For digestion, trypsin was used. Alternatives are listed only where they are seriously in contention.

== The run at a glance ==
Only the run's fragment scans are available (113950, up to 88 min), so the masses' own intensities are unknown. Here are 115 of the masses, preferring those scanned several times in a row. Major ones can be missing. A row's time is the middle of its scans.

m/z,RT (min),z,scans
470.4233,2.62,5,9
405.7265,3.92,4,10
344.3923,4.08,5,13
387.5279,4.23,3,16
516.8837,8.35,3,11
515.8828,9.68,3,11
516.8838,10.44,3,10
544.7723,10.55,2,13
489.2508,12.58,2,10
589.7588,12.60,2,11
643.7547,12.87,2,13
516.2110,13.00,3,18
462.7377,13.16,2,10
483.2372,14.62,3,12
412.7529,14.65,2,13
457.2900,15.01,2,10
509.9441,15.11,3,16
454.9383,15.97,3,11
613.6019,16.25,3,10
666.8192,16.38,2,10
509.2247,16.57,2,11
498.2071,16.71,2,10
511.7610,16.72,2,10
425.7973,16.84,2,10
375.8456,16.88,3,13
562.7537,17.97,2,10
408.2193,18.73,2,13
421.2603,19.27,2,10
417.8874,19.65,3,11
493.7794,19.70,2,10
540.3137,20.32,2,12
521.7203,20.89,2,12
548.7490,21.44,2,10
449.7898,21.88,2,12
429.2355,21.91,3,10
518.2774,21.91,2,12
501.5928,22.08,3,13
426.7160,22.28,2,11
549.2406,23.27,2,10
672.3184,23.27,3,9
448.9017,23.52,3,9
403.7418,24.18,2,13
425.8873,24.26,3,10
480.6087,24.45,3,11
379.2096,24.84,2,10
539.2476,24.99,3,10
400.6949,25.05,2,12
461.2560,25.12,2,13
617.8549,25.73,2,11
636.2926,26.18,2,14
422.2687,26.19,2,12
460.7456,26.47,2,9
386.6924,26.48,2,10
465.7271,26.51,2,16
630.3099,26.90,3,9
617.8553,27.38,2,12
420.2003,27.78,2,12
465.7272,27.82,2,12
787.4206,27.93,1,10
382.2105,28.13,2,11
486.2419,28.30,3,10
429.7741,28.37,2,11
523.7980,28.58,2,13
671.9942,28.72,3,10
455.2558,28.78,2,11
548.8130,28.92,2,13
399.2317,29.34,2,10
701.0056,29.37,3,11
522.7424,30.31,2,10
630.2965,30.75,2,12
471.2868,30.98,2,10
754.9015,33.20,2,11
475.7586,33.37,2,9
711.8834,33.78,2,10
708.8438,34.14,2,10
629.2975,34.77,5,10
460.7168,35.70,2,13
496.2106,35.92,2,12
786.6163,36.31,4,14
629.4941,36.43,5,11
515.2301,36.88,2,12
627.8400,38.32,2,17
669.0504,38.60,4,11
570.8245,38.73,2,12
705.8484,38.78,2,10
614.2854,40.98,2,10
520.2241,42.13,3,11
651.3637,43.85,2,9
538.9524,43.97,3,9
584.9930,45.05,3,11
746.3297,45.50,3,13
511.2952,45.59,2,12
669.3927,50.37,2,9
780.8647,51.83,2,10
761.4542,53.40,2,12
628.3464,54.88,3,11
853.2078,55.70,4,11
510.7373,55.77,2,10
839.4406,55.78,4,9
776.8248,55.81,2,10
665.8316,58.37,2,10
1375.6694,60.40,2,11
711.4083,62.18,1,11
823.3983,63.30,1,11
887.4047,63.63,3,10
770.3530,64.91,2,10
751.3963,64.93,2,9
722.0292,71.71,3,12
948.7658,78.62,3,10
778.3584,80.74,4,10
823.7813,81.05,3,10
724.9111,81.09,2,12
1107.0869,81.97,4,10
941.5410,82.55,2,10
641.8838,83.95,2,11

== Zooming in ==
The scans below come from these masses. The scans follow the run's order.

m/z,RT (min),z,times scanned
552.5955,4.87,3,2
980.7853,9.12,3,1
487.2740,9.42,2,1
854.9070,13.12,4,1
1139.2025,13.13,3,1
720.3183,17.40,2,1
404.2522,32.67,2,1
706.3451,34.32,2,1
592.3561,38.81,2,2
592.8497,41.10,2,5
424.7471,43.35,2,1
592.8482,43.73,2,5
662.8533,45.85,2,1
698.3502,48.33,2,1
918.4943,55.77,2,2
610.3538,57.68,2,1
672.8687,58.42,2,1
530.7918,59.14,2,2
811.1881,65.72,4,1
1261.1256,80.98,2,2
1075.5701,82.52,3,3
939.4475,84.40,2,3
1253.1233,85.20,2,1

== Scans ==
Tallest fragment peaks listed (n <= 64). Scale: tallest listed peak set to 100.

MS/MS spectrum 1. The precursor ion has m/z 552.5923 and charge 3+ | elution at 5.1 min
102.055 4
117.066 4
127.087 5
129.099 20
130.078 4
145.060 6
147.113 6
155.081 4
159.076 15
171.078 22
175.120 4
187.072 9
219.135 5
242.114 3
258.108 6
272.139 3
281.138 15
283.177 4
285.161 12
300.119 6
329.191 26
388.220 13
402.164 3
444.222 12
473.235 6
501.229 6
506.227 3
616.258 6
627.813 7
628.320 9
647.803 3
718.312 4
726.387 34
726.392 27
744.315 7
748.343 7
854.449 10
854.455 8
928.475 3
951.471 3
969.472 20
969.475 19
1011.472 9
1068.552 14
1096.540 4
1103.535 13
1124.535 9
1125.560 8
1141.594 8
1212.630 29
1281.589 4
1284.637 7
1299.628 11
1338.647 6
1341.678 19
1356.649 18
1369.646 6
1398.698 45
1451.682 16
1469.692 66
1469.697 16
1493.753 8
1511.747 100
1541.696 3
Ranking:
1. GEP[+15.9949]GSSGVDGAPGKDGPR	90%
Labelled peaks: y1 (175.120) | y3 (329.191) | y4 (444.222) | y7 (726.387) | y9 (854.449) | y10 (969.475) | y11 (1068.552) | y12 (1125.560) | y14 (1299.628) | y15 (1356.649) | y16 (1469.697) | b2 (187.072) | b3 (300.119) | y10-H2O (951.471) | y15-H2O (1338.647) | y16-H2O (1451.682) | a2 (159.076) | int. P[+15.9949]GS (258.108) | int. PGK (283.177) | int. P[+15.9949]GSSG (402.164) | int. P[+15.9949]GSSGV (501.229) | imm(E) (102.055)

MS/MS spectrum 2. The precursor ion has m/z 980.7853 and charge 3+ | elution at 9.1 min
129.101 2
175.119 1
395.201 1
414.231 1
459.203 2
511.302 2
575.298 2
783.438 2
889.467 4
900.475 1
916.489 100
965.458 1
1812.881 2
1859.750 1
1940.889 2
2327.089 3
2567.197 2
Ranking: not identified

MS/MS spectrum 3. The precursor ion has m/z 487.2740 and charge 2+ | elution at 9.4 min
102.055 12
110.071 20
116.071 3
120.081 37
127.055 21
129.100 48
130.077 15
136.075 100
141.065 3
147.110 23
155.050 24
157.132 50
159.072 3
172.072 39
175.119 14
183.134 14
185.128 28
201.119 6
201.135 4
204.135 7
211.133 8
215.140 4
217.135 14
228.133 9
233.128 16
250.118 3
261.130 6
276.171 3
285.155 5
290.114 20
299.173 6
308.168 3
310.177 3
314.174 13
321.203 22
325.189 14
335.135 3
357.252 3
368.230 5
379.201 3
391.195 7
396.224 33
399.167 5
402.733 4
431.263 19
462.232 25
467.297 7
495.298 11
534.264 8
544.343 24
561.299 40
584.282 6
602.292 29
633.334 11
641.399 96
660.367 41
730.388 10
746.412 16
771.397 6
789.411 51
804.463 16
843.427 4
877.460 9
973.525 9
Ranking:
1. ALEVVASER	90%
Labelled peaks: y1 (175.119) | y3 (391.195) | y4 (462.232) | y5 (561.299) | y6 (660.367) | y7 (789.411) | b2 (185.128) | b3 (314.174) | y7-H2O (771.397) | a2 (157.132) | imm(E) (102.055)

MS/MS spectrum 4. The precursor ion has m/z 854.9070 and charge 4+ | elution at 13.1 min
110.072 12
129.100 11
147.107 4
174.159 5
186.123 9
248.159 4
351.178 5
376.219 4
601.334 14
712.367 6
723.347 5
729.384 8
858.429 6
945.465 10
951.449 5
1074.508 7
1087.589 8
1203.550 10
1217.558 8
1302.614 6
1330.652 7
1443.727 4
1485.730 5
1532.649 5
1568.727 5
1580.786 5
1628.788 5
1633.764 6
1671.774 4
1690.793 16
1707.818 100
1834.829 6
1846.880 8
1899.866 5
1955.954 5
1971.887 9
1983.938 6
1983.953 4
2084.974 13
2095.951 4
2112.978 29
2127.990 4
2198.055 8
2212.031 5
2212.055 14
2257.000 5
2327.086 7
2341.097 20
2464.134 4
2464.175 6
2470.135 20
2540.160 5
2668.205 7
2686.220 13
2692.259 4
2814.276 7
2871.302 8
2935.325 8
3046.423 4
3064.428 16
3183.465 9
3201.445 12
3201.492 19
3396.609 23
Ranking:
1. NVHKEDVEHELLHHEHEVEESEQGPAGATK at M+2	99%
Labelled peaks: y2 (248.159) | y4 (376.219) | y7 (601.334) | y8 (729.384) | y9 (858.429) | y10 (945.465) | y11 (1074.508) | y12 (1203.550) | y13 (1302.614) | y15 (1568.727) | y17 (1834.829) | y18 (1971.887) | y19 (2084.974) | y20 (2198.055) | y21 (2327.086) | y22 (2464.134) | y24 (2692.259) | y27 (3064.428) | y28 (3201.492) | b3 (351.178) | b6 (723.347) | b8 (951.449) | b10 (1217.558) | b11 (1330.652) | b12 (1443.727) | b13 (1580.786) | b15 (1846.880) | b16 (1983.938) | b17 (2112.978) | b18 (2212.055) | b19 (2341.097) | b20 (2470.135) | b22 (2686.220) | b23 (2814.276) | b24 (2871.302) | y8-NH3 (712.367) | y27-H2O (3046.423) | y28-H2O (3183.465) | b17-NH3 (2095.951) | b21-NH3 (2540.160) | b22-H2O (2668.205) | a2 (186.123) | a16 (1955.954) | imm(H) (110.072)

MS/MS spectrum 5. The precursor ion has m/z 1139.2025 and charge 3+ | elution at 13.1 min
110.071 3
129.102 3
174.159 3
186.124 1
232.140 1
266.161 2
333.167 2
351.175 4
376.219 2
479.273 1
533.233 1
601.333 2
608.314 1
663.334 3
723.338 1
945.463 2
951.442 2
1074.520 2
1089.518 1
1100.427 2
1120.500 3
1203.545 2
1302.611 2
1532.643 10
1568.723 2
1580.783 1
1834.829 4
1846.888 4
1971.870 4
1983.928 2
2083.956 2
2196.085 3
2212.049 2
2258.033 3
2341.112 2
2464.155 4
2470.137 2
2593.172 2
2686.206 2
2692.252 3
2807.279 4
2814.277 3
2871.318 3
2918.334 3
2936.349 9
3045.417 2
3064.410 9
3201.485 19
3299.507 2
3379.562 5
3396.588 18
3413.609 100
Ranking:
1. NVHKEDVEHELLHHEHEVEESEQGPAGATK at M+1	99%
Labelled peaks: y4 (376.219) | y7 (601.333) | y10 (945.463) | y11 (1074.520) | y12 (1203.545) | y13 (1302.611) | y15 (1568.723) | y17 (1834.829) | y18 (1971.870) | y22 (2464.155) | y23 (2593.172) | y24 (2692.252) | y25 (2807.279) | y26 (2936.349) | y27 (3064.410) | y28 (3201.485) | b3 (351.175) | b4 (479.273) | b5 (608.314) | b6 (723.338) | b8 (951.442) | b13 (1580.783) | b15 (1846.888) | b16 (1983.928) | b18 (2212.049) | b19 (2341.112) | b20 (2470.137) | b22 (2686.206) | b23 (2814.277) | b24 (2871.318) | y1-H2O (129.102) | y26-H2O (2918.334) | b3-H2O (333.167) | a2 (186.124) | int. HK (266.161) | imm(H) (110.071)

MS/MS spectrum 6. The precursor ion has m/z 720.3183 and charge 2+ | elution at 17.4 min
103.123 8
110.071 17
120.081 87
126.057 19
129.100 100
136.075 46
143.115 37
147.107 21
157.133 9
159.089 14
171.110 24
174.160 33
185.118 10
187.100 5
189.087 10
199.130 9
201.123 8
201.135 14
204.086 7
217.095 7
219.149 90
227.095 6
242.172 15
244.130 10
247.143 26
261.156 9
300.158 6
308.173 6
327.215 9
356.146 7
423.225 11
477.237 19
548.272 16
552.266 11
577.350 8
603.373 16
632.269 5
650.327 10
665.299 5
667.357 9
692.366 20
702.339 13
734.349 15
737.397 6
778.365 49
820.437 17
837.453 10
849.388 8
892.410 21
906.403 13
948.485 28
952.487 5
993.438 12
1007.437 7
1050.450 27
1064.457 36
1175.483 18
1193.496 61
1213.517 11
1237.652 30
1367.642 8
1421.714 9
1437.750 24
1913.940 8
Ranking:
1. FVEGDNPEEFEK	99%
Labelled peaks: y3 (423.225) | y4 (552.266) | y6 (778.365) | y7 (892.410) | y8 (1007.437) | y9 (1064.457) | y10 (1193.496) | b2 (247.143) | y10-H2O (1175.483) | a2 (219.149) | int. PEE (356.146) | imm(F) (120.081)

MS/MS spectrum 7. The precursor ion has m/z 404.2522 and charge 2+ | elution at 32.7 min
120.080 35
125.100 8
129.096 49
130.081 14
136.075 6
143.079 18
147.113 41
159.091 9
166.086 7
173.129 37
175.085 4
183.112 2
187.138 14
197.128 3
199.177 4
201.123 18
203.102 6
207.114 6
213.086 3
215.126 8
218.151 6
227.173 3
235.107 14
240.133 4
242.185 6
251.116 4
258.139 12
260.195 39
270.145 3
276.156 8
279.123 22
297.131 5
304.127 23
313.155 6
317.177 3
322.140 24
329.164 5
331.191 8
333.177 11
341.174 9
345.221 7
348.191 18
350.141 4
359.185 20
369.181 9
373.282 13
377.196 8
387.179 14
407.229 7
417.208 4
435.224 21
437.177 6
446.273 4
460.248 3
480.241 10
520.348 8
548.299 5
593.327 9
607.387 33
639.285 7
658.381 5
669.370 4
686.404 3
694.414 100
Ranking:
1. LSSFILK	98%
Labelled peaks: y1 (147.113) | y2 (260.195) | y3 (373.282) | y4 (520.348) | y5 (607.387) | y6 (694.414) | b2 (201.123) | b4 (435.224) | y2-H2O (242.185) | b2-H2O (183.112) | b3-H2O (270.145) | b4-H2O (417.208) | a2 (173.129) | a4 (407.229) | int. SF-CO (207.114) | int. IL (227.173) | int. SF (235.107) | int. SSF-H2O (304.127) | int. SSF (322.140) | int. SFI (348.191) | imm(F) (120.080)

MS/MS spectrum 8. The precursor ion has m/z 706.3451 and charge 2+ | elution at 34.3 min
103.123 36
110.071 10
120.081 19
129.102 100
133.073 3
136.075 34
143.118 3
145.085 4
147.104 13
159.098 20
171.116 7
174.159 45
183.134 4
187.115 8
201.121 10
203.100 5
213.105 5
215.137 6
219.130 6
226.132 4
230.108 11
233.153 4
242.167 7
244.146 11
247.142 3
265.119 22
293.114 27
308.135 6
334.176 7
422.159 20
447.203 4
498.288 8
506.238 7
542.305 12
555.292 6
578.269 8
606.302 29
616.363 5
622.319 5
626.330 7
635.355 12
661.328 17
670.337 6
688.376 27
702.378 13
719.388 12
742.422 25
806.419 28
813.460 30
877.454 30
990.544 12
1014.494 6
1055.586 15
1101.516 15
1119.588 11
Ranking:
1. YEELASLGNM[+15.9949]IR	99%
Labelled peaks: y5 (606.302) | y6 (719.388) | y7 (806.419) | y8 (877.454) | y9 (990.544) | y10 (1119.588) | b2 (293.114) | b3 (422.159) | y5-CH4SO (542.305) | y7-CH4SO (742.422) | y8-CH4SO (813.460) | y10-CH4SO (1055.586) | a2 (265.119) | imm(Y) (136.075)

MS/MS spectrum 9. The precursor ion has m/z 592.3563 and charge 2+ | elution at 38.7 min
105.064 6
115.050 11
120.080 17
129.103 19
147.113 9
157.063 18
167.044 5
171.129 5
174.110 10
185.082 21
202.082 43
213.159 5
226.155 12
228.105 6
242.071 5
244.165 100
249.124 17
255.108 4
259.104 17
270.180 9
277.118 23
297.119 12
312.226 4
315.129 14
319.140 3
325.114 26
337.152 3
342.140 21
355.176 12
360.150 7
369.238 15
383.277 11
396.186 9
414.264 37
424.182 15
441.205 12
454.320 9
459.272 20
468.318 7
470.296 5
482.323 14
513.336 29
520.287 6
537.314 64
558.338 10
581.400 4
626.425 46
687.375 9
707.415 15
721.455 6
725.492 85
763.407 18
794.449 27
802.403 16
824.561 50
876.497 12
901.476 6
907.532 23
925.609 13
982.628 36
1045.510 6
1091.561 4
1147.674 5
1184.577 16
Ranking:
1. SNGTVVLVGLPK	99%
Labelled peaks: y1 (147.113) | y2 (244.165) | y5 (513.336) | y6 (626.425) | y7 (725.492) | y8 (824.561) | y9 (925.609) | y10 (982.628) | b2 (202.082) | b3 (259.104) | b4 (360.150) | y1-H2O (129.103) | y2-H2O (226.155) | b4-H2O (342.140) | b5-H2O (441.205) | int. VVL (312.226)
Apparently also in the isolation window: VLGHEGIGIVDEVGAGVR [z=3] - b2 (213.159) | b3 (270.180) | y6 (558.338) | y7 (687.375) | b8 (763.407) | y8 (802.403) | b9 (876.497) | y9 (901.476)

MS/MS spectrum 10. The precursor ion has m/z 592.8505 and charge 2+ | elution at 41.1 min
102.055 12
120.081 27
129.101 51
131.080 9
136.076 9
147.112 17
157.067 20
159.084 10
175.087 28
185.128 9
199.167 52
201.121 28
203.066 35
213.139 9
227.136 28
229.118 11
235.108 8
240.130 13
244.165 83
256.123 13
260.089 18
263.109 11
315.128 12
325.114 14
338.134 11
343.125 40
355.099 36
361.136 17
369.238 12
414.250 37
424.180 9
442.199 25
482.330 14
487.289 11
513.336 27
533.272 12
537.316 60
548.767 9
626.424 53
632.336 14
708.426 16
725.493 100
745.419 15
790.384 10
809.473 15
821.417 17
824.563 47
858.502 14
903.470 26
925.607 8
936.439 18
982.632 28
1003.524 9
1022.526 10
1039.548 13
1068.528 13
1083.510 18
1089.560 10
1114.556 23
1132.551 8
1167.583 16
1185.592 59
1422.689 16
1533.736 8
Compared with scan 9, this peptide measures about 0.99 Da heavier. Recurring here: that scan's y1, y2, y5, y6, y7, y8, y9 and y10. Moved by the same mass: that scan's b2 to 203.066, b3 to 260.089, b4 to 361.136.
Ranking:
1. SN[+0.9840]GTVVLVGLPK	98%
Labelled peaks: y1 (147.112) | y2 (244.165) | y5 (513.336) | y6 (626.424) | y7 (725.493) | y8 (824.563) | y9 (925.607) | y10 (982.632) | b2 (203.066) | b3 (260.089) | b4 (361.136) | y1-H2O (129.101) | y2-NH3 (227.136) | b4-H2O (343.125) | b5-H2O (442.199)

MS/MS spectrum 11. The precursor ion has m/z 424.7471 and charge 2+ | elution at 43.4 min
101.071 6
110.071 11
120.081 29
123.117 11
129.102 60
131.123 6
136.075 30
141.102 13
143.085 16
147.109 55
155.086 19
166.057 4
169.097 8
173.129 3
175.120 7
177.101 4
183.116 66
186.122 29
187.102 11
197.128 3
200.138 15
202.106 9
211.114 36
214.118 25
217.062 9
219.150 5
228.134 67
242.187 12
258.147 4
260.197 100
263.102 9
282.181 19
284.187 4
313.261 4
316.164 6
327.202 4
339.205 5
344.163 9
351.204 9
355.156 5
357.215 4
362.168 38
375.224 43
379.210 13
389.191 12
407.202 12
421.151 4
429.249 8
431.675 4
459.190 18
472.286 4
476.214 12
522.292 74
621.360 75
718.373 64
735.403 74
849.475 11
Ranking:
1. LNVFDLK	99%
Labelled peaks: y2 (260.197) | y3 (375.224) | y4 (522.292) | y5 (621.360) | y6 (735.403) | b2 (228.134) | b3 (327.202) | y1-H2O (129.102) | y2-H2O (242.187) | y3-H2O (357.215) | y6-NH3 (718.373) | a2 (200.138) | int. NV-CO (186.122) | int. NV (214.118) | int. FD (263.102) | int. VFD (362.168) | int. NVFD (476.214) | imm(F) (120.081)

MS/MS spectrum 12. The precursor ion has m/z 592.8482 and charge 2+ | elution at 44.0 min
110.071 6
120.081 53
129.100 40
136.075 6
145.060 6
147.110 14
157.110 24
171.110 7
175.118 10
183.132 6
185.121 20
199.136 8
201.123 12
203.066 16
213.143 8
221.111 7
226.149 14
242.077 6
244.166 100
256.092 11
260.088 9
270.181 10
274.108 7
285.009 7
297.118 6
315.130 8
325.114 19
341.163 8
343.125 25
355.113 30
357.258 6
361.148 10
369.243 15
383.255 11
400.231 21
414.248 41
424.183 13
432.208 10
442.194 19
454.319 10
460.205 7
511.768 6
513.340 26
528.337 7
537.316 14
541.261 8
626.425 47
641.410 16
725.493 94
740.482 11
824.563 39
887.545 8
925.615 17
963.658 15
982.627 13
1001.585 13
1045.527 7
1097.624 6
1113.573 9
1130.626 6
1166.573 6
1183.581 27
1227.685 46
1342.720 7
Same precursor as scan 10, but 3 min later. Recurring here: that scan's b3, y2, y5, y6, y7, y8, y9 and y10.
Ranking:
1. SN[+0.9840]GTVVLVGLPK	98%
Labelled peaks: y2 (244.166) | y5 (513.340) | y6 (626.425) | y7 (725.493) | y8 (824.563) | y9 (925.615) | y10 (982.627) | b2 (203.066) | b3 (260.088) | b5 (460.205) | b3-H2O (242.077) | b4-H2O (343.125) | b5-H2O (442.194) | b6-H2O (541.261) | a5 (432.208) | int. LVG (270.181)

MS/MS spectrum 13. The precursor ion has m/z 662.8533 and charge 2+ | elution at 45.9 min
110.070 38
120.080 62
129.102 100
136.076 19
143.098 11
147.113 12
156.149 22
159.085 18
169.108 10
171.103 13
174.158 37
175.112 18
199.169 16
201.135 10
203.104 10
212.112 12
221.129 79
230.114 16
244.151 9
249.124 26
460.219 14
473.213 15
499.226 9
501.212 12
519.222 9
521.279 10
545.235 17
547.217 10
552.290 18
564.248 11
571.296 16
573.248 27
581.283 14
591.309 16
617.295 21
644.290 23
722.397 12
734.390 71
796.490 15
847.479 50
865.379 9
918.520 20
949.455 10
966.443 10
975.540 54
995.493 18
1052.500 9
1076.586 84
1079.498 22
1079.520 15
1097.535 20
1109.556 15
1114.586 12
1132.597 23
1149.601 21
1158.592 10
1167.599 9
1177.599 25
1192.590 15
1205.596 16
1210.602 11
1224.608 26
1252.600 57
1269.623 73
Ranking:
1. TFTGAIVNAFQR	99%
Labelled peaks: y4 (521.279) | y6 (734.390) | y7 (847.479) | y8 (918.520) | y9 (975.540) | y10 (1076.586) | b2 (249.124) | b6 (591.309) | b5-H2O (460.219) | b11-H2O (1132.597) | a2 (221.129) | int. TGA (230.114) | imm(F) (120.080)

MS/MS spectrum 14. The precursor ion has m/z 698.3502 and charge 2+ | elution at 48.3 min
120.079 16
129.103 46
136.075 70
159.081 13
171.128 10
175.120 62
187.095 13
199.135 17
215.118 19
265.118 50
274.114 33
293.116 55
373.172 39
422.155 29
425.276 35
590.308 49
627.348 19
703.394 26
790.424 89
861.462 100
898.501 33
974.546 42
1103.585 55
Compared with scan 8, this peptide measures about 15.99 Da lighter. Shared peaks include that scan's b2 and b3. Moved by the same mass: scan 8's y5 to 590.308, y6 to 703.394, y7 to 790.424, y8 to 861.462, y9 to 974.546.
Ranking:
1. YEELASLGNMIR	99%
Labelled peaks: y1 (175.120) | y5 (590.308) | y6 (703.394) | y7 (790.424) | y8 (861.462) | y9 (974.546) | y10 (1103.585) | b2 (293.116) | b3 (422.155) | a2 (265.118) | imm(Y) (136.075)

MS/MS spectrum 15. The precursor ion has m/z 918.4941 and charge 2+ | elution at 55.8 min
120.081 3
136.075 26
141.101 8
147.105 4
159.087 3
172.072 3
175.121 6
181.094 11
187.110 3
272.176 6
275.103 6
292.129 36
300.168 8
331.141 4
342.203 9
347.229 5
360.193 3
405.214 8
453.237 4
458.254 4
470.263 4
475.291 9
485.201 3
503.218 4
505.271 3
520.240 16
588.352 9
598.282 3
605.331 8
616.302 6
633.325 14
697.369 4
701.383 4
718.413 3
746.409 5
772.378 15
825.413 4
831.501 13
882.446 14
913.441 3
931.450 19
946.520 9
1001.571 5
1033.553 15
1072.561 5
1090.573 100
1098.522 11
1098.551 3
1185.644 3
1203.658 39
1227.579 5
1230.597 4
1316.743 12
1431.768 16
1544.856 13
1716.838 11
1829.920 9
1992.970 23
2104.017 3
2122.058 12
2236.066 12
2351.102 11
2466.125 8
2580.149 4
Ranking:
1. YQLDLIGSDGSVIQSIK	99%
Labelled peaks: y3 (347.229) | y4 (475.291) | y8 (831.501) | y9 (946.520) | y10 (1033.553) | y11 (1090.573) | y12 (1203.658) | y13 (1316.743) | y14 (1431.768) | y15 (1544.856) | b2 (292.129) | b3 (405.214) | b4 (520.240) | b5 (633.325) | b6 (746.409) | y11-H2O (1072.561) | y12-H2O (1185.644) | b2-NH3 (275.103) | b4-NH3 (503.218) | b5-NH3 (616.302) | b12-H2O (1230.597) | a5 (605.331) | a6 (718.413) | int. LDL (342.203) | int. QLDL (470.263) | imm(Y) (136.075)

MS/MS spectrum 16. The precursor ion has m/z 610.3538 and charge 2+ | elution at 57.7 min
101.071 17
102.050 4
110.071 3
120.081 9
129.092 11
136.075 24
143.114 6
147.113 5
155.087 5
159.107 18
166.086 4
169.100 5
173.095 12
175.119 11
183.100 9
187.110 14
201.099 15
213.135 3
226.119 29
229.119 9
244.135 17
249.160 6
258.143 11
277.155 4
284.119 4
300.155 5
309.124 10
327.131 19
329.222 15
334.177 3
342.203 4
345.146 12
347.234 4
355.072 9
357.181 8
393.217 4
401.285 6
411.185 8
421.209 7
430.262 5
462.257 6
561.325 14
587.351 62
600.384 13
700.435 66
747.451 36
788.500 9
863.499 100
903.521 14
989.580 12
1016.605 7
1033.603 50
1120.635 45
Ranking:
1. VSGLYLGELLR	99%
Labelled peaks: y1 (175.119) | y3 (401.285) | y5 (587.351) | y6 (700.435) | y7 (863.499) | y9 (1033.603) | y10 (1120.635) | b2 (187.110) | b2-H2O (169.100) | b3-H2O (226.119) | int. LY-CO (249.160) | int. SGL (258.143) | int. LY (277.155) | int. LGE (300.155) | int. GLY (334.177) | int. SGLY (421.209) | imm(Y) (136.075)

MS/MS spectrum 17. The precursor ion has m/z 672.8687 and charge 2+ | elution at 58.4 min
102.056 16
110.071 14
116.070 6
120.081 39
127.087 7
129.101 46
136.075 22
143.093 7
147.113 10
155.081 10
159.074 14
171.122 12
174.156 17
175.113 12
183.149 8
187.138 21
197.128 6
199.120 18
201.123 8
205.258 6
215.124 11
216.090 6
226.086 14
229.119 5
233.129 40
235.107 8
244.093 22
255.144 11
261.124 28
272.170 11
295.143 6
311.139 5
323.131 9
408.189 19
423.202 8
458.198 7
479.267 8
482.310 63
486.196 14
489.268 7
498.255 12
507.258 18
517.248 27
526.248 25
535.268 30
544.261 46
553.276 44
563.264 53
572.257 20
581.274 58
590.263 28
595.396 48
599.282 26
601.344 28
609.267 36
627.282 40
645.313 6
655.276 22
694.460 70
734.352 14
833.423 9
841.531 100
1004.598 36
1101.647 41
Ranking:
1. ENPYFVIPLPR	99%
Labelled peaks: y2 (272.170) | y4 (482.310) | y5 (595.396) | y6 (694.460) | y7 (841.531) | y8 (1004.598) | y9 (1101.647) | b2 (244.093) | y2-NH3 (255.144) | b2-H2O (226.086) | b3-H2O (323.131) | b4-H2O (486.196) | a1 (102.056) | int. PYF (408.189) | int. PYFV (507.258) | imm(F) (120.081) | imm(Y) (136.075)

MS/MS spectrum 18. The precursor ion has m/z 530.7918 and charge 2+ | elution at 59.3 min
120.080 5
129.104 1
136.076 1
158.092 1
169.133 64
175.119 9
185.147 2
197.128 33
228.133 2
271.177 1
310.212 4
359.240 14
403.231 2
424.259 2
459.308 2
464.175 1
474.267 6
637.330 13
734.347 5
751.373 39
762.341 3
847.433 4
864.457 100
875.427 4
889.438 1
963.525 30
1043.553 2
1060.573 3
Ranking:
1. PVLNYDALR	99%
Labelled peaks: y1 (175.119) | y3 (359.240) | y4 (474.267) | y5 (637.330) | y6 (751.373) | y7 (864.457) | y8 (963.525) | b2 (197.128) | b3 (310.212) | b4 (424.259) | y1-NH3 (158.092) | y2-NH3 (271.177) | y6-NH3 (734.347) | y7-NH3 (847.433) | a2 (169.133) | precursor (1060.573) | int. LN (228.133) | int. NYDA (464.175) | imm(Y) (136.076)

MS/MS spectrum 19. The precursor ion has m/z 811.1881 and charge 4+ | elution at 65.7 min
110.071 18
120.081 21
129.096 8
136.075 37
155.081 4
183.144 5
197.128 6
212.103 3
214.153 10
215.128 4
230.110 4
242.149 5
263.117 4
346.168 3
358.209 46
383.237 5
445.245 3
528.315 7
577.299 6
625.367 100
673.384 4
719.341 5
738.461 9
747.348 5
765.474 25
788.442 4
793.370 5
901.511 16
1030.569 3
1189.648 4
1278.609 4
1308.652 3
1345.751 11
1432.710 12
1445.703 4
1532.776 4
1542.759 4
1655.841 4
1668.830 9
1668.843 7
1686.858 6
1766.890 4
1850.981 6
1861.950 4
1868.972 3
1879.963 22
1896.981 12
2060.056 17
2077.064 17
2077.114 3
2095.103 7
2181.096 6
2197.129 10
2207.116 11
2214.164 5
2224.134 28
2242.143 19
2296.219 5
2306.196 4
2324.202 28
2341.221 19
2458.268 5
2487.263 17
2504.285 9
Ranking:
1. QLLNSLHLETGEDVHPIPTFVYLPGLPGGK	90%
Labelled peaks: y4 (358.209) | y6 (528.315) | y7 (625.367) | y8 (738.461) | y9 (901.511) | y13 (1345.751) | y13++ (673.384) | b2 (242.149) | b15 (1686.858) | b17 (1896.981) | b19 (2095.103) | b20 (2242.143) | b21 (2341.221) | b22 (2504.285) | y22-NH3 (2306.196) | b7-H2O (788.442) | b9-H2O (1030.569) | b13-H2O (1432.710) | b14-NH3 (1532.776) | b15-H2O (1668.830) | b16-NH3 (1766.890) | b17-NH3 (1879.963) | b19-H2O (2077.064) | b20-H2O (2224.134) | b21-NH3 (2324.202) | b22-NH3 (2487.263) | a2 (214.153) | a20 (2214.164) | int. PG (155.081) | int. PGG (212.103) | int. PTFV (445.245) | imm(H) (110.071) | imm(F) (120.081) | imm(Y) (136.075)

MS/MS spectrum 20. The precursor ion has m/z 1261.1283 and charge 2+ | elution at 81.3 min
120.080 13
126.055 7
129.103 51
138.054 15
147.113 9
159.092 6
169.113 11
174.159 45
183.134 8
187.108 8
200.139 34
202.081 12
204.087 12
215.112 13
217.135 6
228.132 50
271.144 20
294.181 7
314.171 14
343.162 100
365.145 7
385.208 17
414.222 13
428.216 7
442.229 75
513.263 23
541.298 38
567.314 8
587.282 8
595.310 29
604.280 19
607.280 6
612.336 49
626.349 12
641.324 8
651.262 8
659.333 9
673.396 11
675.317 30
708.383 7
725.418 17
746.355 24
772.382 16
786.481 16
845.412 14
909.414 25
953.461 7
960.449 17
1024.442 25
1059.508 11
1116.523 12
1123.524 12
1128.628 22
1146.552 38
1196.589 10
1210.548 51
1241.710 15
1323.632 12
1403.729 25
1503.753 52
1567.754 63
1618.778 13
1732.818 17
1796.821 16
Ranking:
1. NIDVVAINDPFISVDYAAYM[+15.9949]FK	90%
Labelled peaks: y1 (147.113) | y2 (294.181) | y4 (604.280) | y5 (675.317) | y6 (746.355) | y7 (909.414) | y8 (1024.442) | y9 (1123.524) | y10 (1210.548) | y11 (1323.632) | y13 (1567.754) | y15 (1796.821) | b2 (228.132) | b3 (343.162) | b4 (442.229) | b5 (541.298) | b6 (612.336) | b7 (725.418) | y1-H2O (129.103) | y8-CH4SO (960.449) | y9-CH4SO (1059.508) | y10-CH4SO (1146.552) | y13-CH4SO (1503.753) | y14-CH4SO (1618.778) | y15-CH4SO (1732.818) | b6-NH3 (595.310) | a2 (200.139) | int. SV (187.108) | int. DVV (314.171) | int. DVVA (385.208) | imm(F) (120.080)

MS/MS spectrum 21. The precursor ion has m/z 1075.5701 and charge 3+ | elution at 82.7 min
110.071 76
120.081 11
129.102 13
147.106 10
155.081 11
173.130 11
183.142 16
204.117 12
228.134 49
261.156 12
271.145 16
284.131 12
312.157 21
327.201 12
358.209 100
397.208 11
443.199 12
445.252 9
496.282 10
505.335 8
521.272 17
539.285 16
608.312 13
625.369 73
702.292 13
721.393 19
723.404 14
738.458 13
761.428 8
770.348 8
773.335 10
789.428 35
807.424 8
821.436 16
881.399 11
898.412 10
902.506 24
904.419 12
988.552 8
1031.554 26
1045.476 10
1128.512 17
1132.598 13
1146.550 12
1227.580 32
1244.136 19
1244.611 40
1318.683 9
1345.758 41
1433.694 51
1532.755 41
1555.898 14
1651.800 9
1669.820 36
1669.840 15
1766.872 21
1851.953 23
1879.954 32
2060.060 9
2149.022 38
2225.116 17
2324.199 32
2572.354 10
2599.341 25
Compared with scan 19, the neutral mass is about 17.03 Da lighter. Shared peaks include scan 19's y4, y7, y8 and y13. Shifted by that mass: scan 19's b15 to 1669.820, b17 to 1879.954, b20 to 2225.116, b21 to 2324.199.
Ranking:
1. [-17.0265]-QLLNSLHLETGEDVHPIPTFVYLPGLPGGK	99%
Labelled peaks: y3 (261.156) | y4 (358.209) | y7 (625.369) | y8 (738.458) | y13 (1345.758) | y15 (1555.898) | b5 (539.285) | b7 (789.428) | b8 (902.506) | b9 (1031.554) | b10 (1132.598) | b13 (1433.694) | b14 (1532.755) | b15 (1669.820) | b16 (1766.872) | b17 (1879.954) | b20 (2225.116) | b21 (2324.199) | b22++ (1244.136) | y1-H2O (129.102) | b5-H2O (521.272) | b15-H2O (1651.800) | b19-H2O (2060.060) | a7 (761.428) | a17 (1851.953) | int. PG (155.081) | int. LN (228.134) | int. PTFVY (608.312) | int. PTFVYL (721.393) | imm(H) (110.071) | imm(F) (120.081)

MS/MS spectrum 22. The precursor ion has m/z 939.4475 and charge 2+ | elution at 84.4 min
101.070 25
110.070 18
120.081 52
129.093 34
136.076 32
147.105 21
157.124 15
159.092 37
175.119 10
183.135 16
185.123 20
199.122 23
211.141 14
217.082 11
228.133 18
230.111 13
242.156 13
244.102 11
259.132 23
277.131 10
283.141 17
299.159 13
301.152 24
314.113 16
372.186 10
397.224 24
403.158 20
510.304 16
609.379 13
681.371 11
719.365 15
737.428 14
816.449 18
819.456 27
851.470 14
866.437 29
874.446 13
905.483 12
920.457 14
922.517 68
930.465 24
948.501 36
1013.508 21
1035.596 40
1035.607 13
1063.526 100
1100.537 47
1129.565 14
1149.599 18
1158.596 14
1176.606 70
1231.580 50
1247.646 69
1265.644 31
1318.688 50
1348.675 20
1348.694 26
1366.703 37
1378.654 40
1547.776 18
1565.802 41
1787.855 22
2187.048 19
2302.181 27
Ranking:
1. NSVAQFMSFFSETVAGR	99%
Labelled peaks: y1 (175.119) | y7 (719.365) | y8 (866.437) | y9 (1013.508) | y10 (1100.537) | y11 (1231.580) | y12 (1378.654) | b3 (301.152) | b4 (372.186) | b3-H2O (283.141) | imm(Q) (101.070) | imm(F) (120.081)
Apparently also in the isolation window: WPIIVQNAIDDTQAAIDESTNELKK [z=3] - b3 (397.224) | b4 (510.304) | b5 (609.379) | y7 (819.456) | b8 (922.517) | y8 (948.501) | b9 (1035.596) | y9 (1063.526) | y10 (1176.606) | y11 (1247.646) | y12 (1318.688) | b12 (1366.703) | b14 (1565.802)

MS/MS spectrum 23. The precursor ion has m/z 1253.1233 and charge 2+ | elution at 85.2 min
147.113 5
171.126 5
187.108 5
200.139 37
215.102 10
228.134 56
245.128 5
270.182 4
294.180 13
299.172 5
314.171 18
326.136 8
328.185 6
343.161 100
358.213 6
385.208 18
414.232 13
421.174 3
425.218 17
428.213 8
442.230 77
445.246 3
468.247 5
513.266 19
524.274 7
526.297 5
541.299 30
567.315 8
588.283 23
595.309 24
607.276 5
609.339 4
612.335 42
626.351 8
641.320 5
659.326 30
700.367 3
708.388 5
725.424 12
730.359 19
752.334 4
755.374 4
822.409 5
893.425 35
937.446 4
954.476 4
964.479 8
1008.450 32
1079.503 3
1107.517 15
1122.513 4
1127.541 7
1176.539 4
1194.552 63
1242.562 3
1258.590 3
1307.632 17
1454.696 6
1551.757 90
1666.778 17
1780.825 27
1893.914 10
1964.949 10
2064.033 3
Against scan 20, the neutral mass is about 16.01 Da lighter. Shared peaks include that scan's b2, b3, b4, b5, b6, b7, y1 and y2. Moved by the same mass: that scan's y4 to 588.283, y6 to 730.359, y8 to 1008.450, y9 to 1107.517, y10 to 1194.552.
Ranking:
1. NIDVVAINDPFISVDYAAYMFK	99%
Labelled peaks: y1 (147.113) | y2 (294.180) | y3 (425.218) | y4 (588.283) | y5 (659.326) | y6 (730.359) | y7 (893.425) | y8 (1008.450) | y9 (1107.517) | y10 (1194.552) | y11 (1307.632) | y12 (1454.696) | y13 (1551.757) | y14 (1666.778) | y15 (1780.825) | y16 (1893.914) | y17 (1964.949) | y18 (2064.033) | b2 (228.134) | b3 (343.161) | b4 (442.230) | b5 (541.299) | b6 (612.335) | b7 (725.424) | y10-H2O (1176.539) | b3-NH3 (326.136) | b5-NH3 (524.274) | b6-NH3 (595.309) | b7-NH3 (708.388) | a2 (200.139) | a4 (414.232) | int. SV (187.108) | int. DV (215.102) | int. PF (245.128) | int. VVA (270.182) | int. AIN (299.172) | int. DVV (314.171) | int. IDV (328.185) | int. PFI (358.213) | int. DVVA (385.208) | int. DYAA (421.174) | int. PFIS (445.246)

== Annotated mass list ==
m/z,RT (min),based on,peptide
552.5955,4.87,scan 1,GEP[+15.9949]GSSGVDGAPGKDGPR
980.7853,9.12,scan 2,no label
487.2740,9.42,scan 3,ALEVVASER
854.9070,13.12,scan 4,NVHKEDVEHELLHHEHEVEESEQGPAGATK at M+2
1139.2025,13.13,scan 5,NVHKEDVEHELLHHEHEVEESEQGPAGATK at M+1
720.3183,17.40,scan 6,FVEGDNPEEFEK
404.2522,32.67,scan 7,LSSFILK
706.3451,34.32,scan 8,YEELASLGNM[+15.9949]IR
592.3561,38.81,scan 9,SNGTVVLVGLPK
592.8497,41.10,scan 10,SN[+0.9840]GTVVLVGLPK
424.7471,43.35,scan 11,LNVFDLK
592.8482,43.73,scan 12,SN[+0.9840]GTVVLVGLPK
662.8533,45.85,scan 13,TFTGAIVNAFQR
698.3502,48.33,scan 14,YEELASLGNMIR
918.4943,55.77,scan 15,YQLDLIGSDGSVIQSIK
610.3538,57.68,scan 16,VSGLYLGELLR
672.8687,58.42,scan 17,ENPYFVIPLPR
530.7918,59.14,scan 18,PVLNYDALR
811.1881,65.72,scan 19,QLLNSLHLETGEDVHPIPTFVYLPGLPGGK
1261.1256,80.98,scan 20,NIDVVAINDPFISVDYAAYM[+15.9949]FK
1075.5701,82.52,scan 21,[-17.0265]-QLLNSLHLETGEDVHPIPTFVYLPGLPGGK
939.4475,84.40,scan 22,NSVAQFMSFFSETVAGR
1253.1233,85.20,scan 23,NIDVVAINDPFISVDYAAYMFK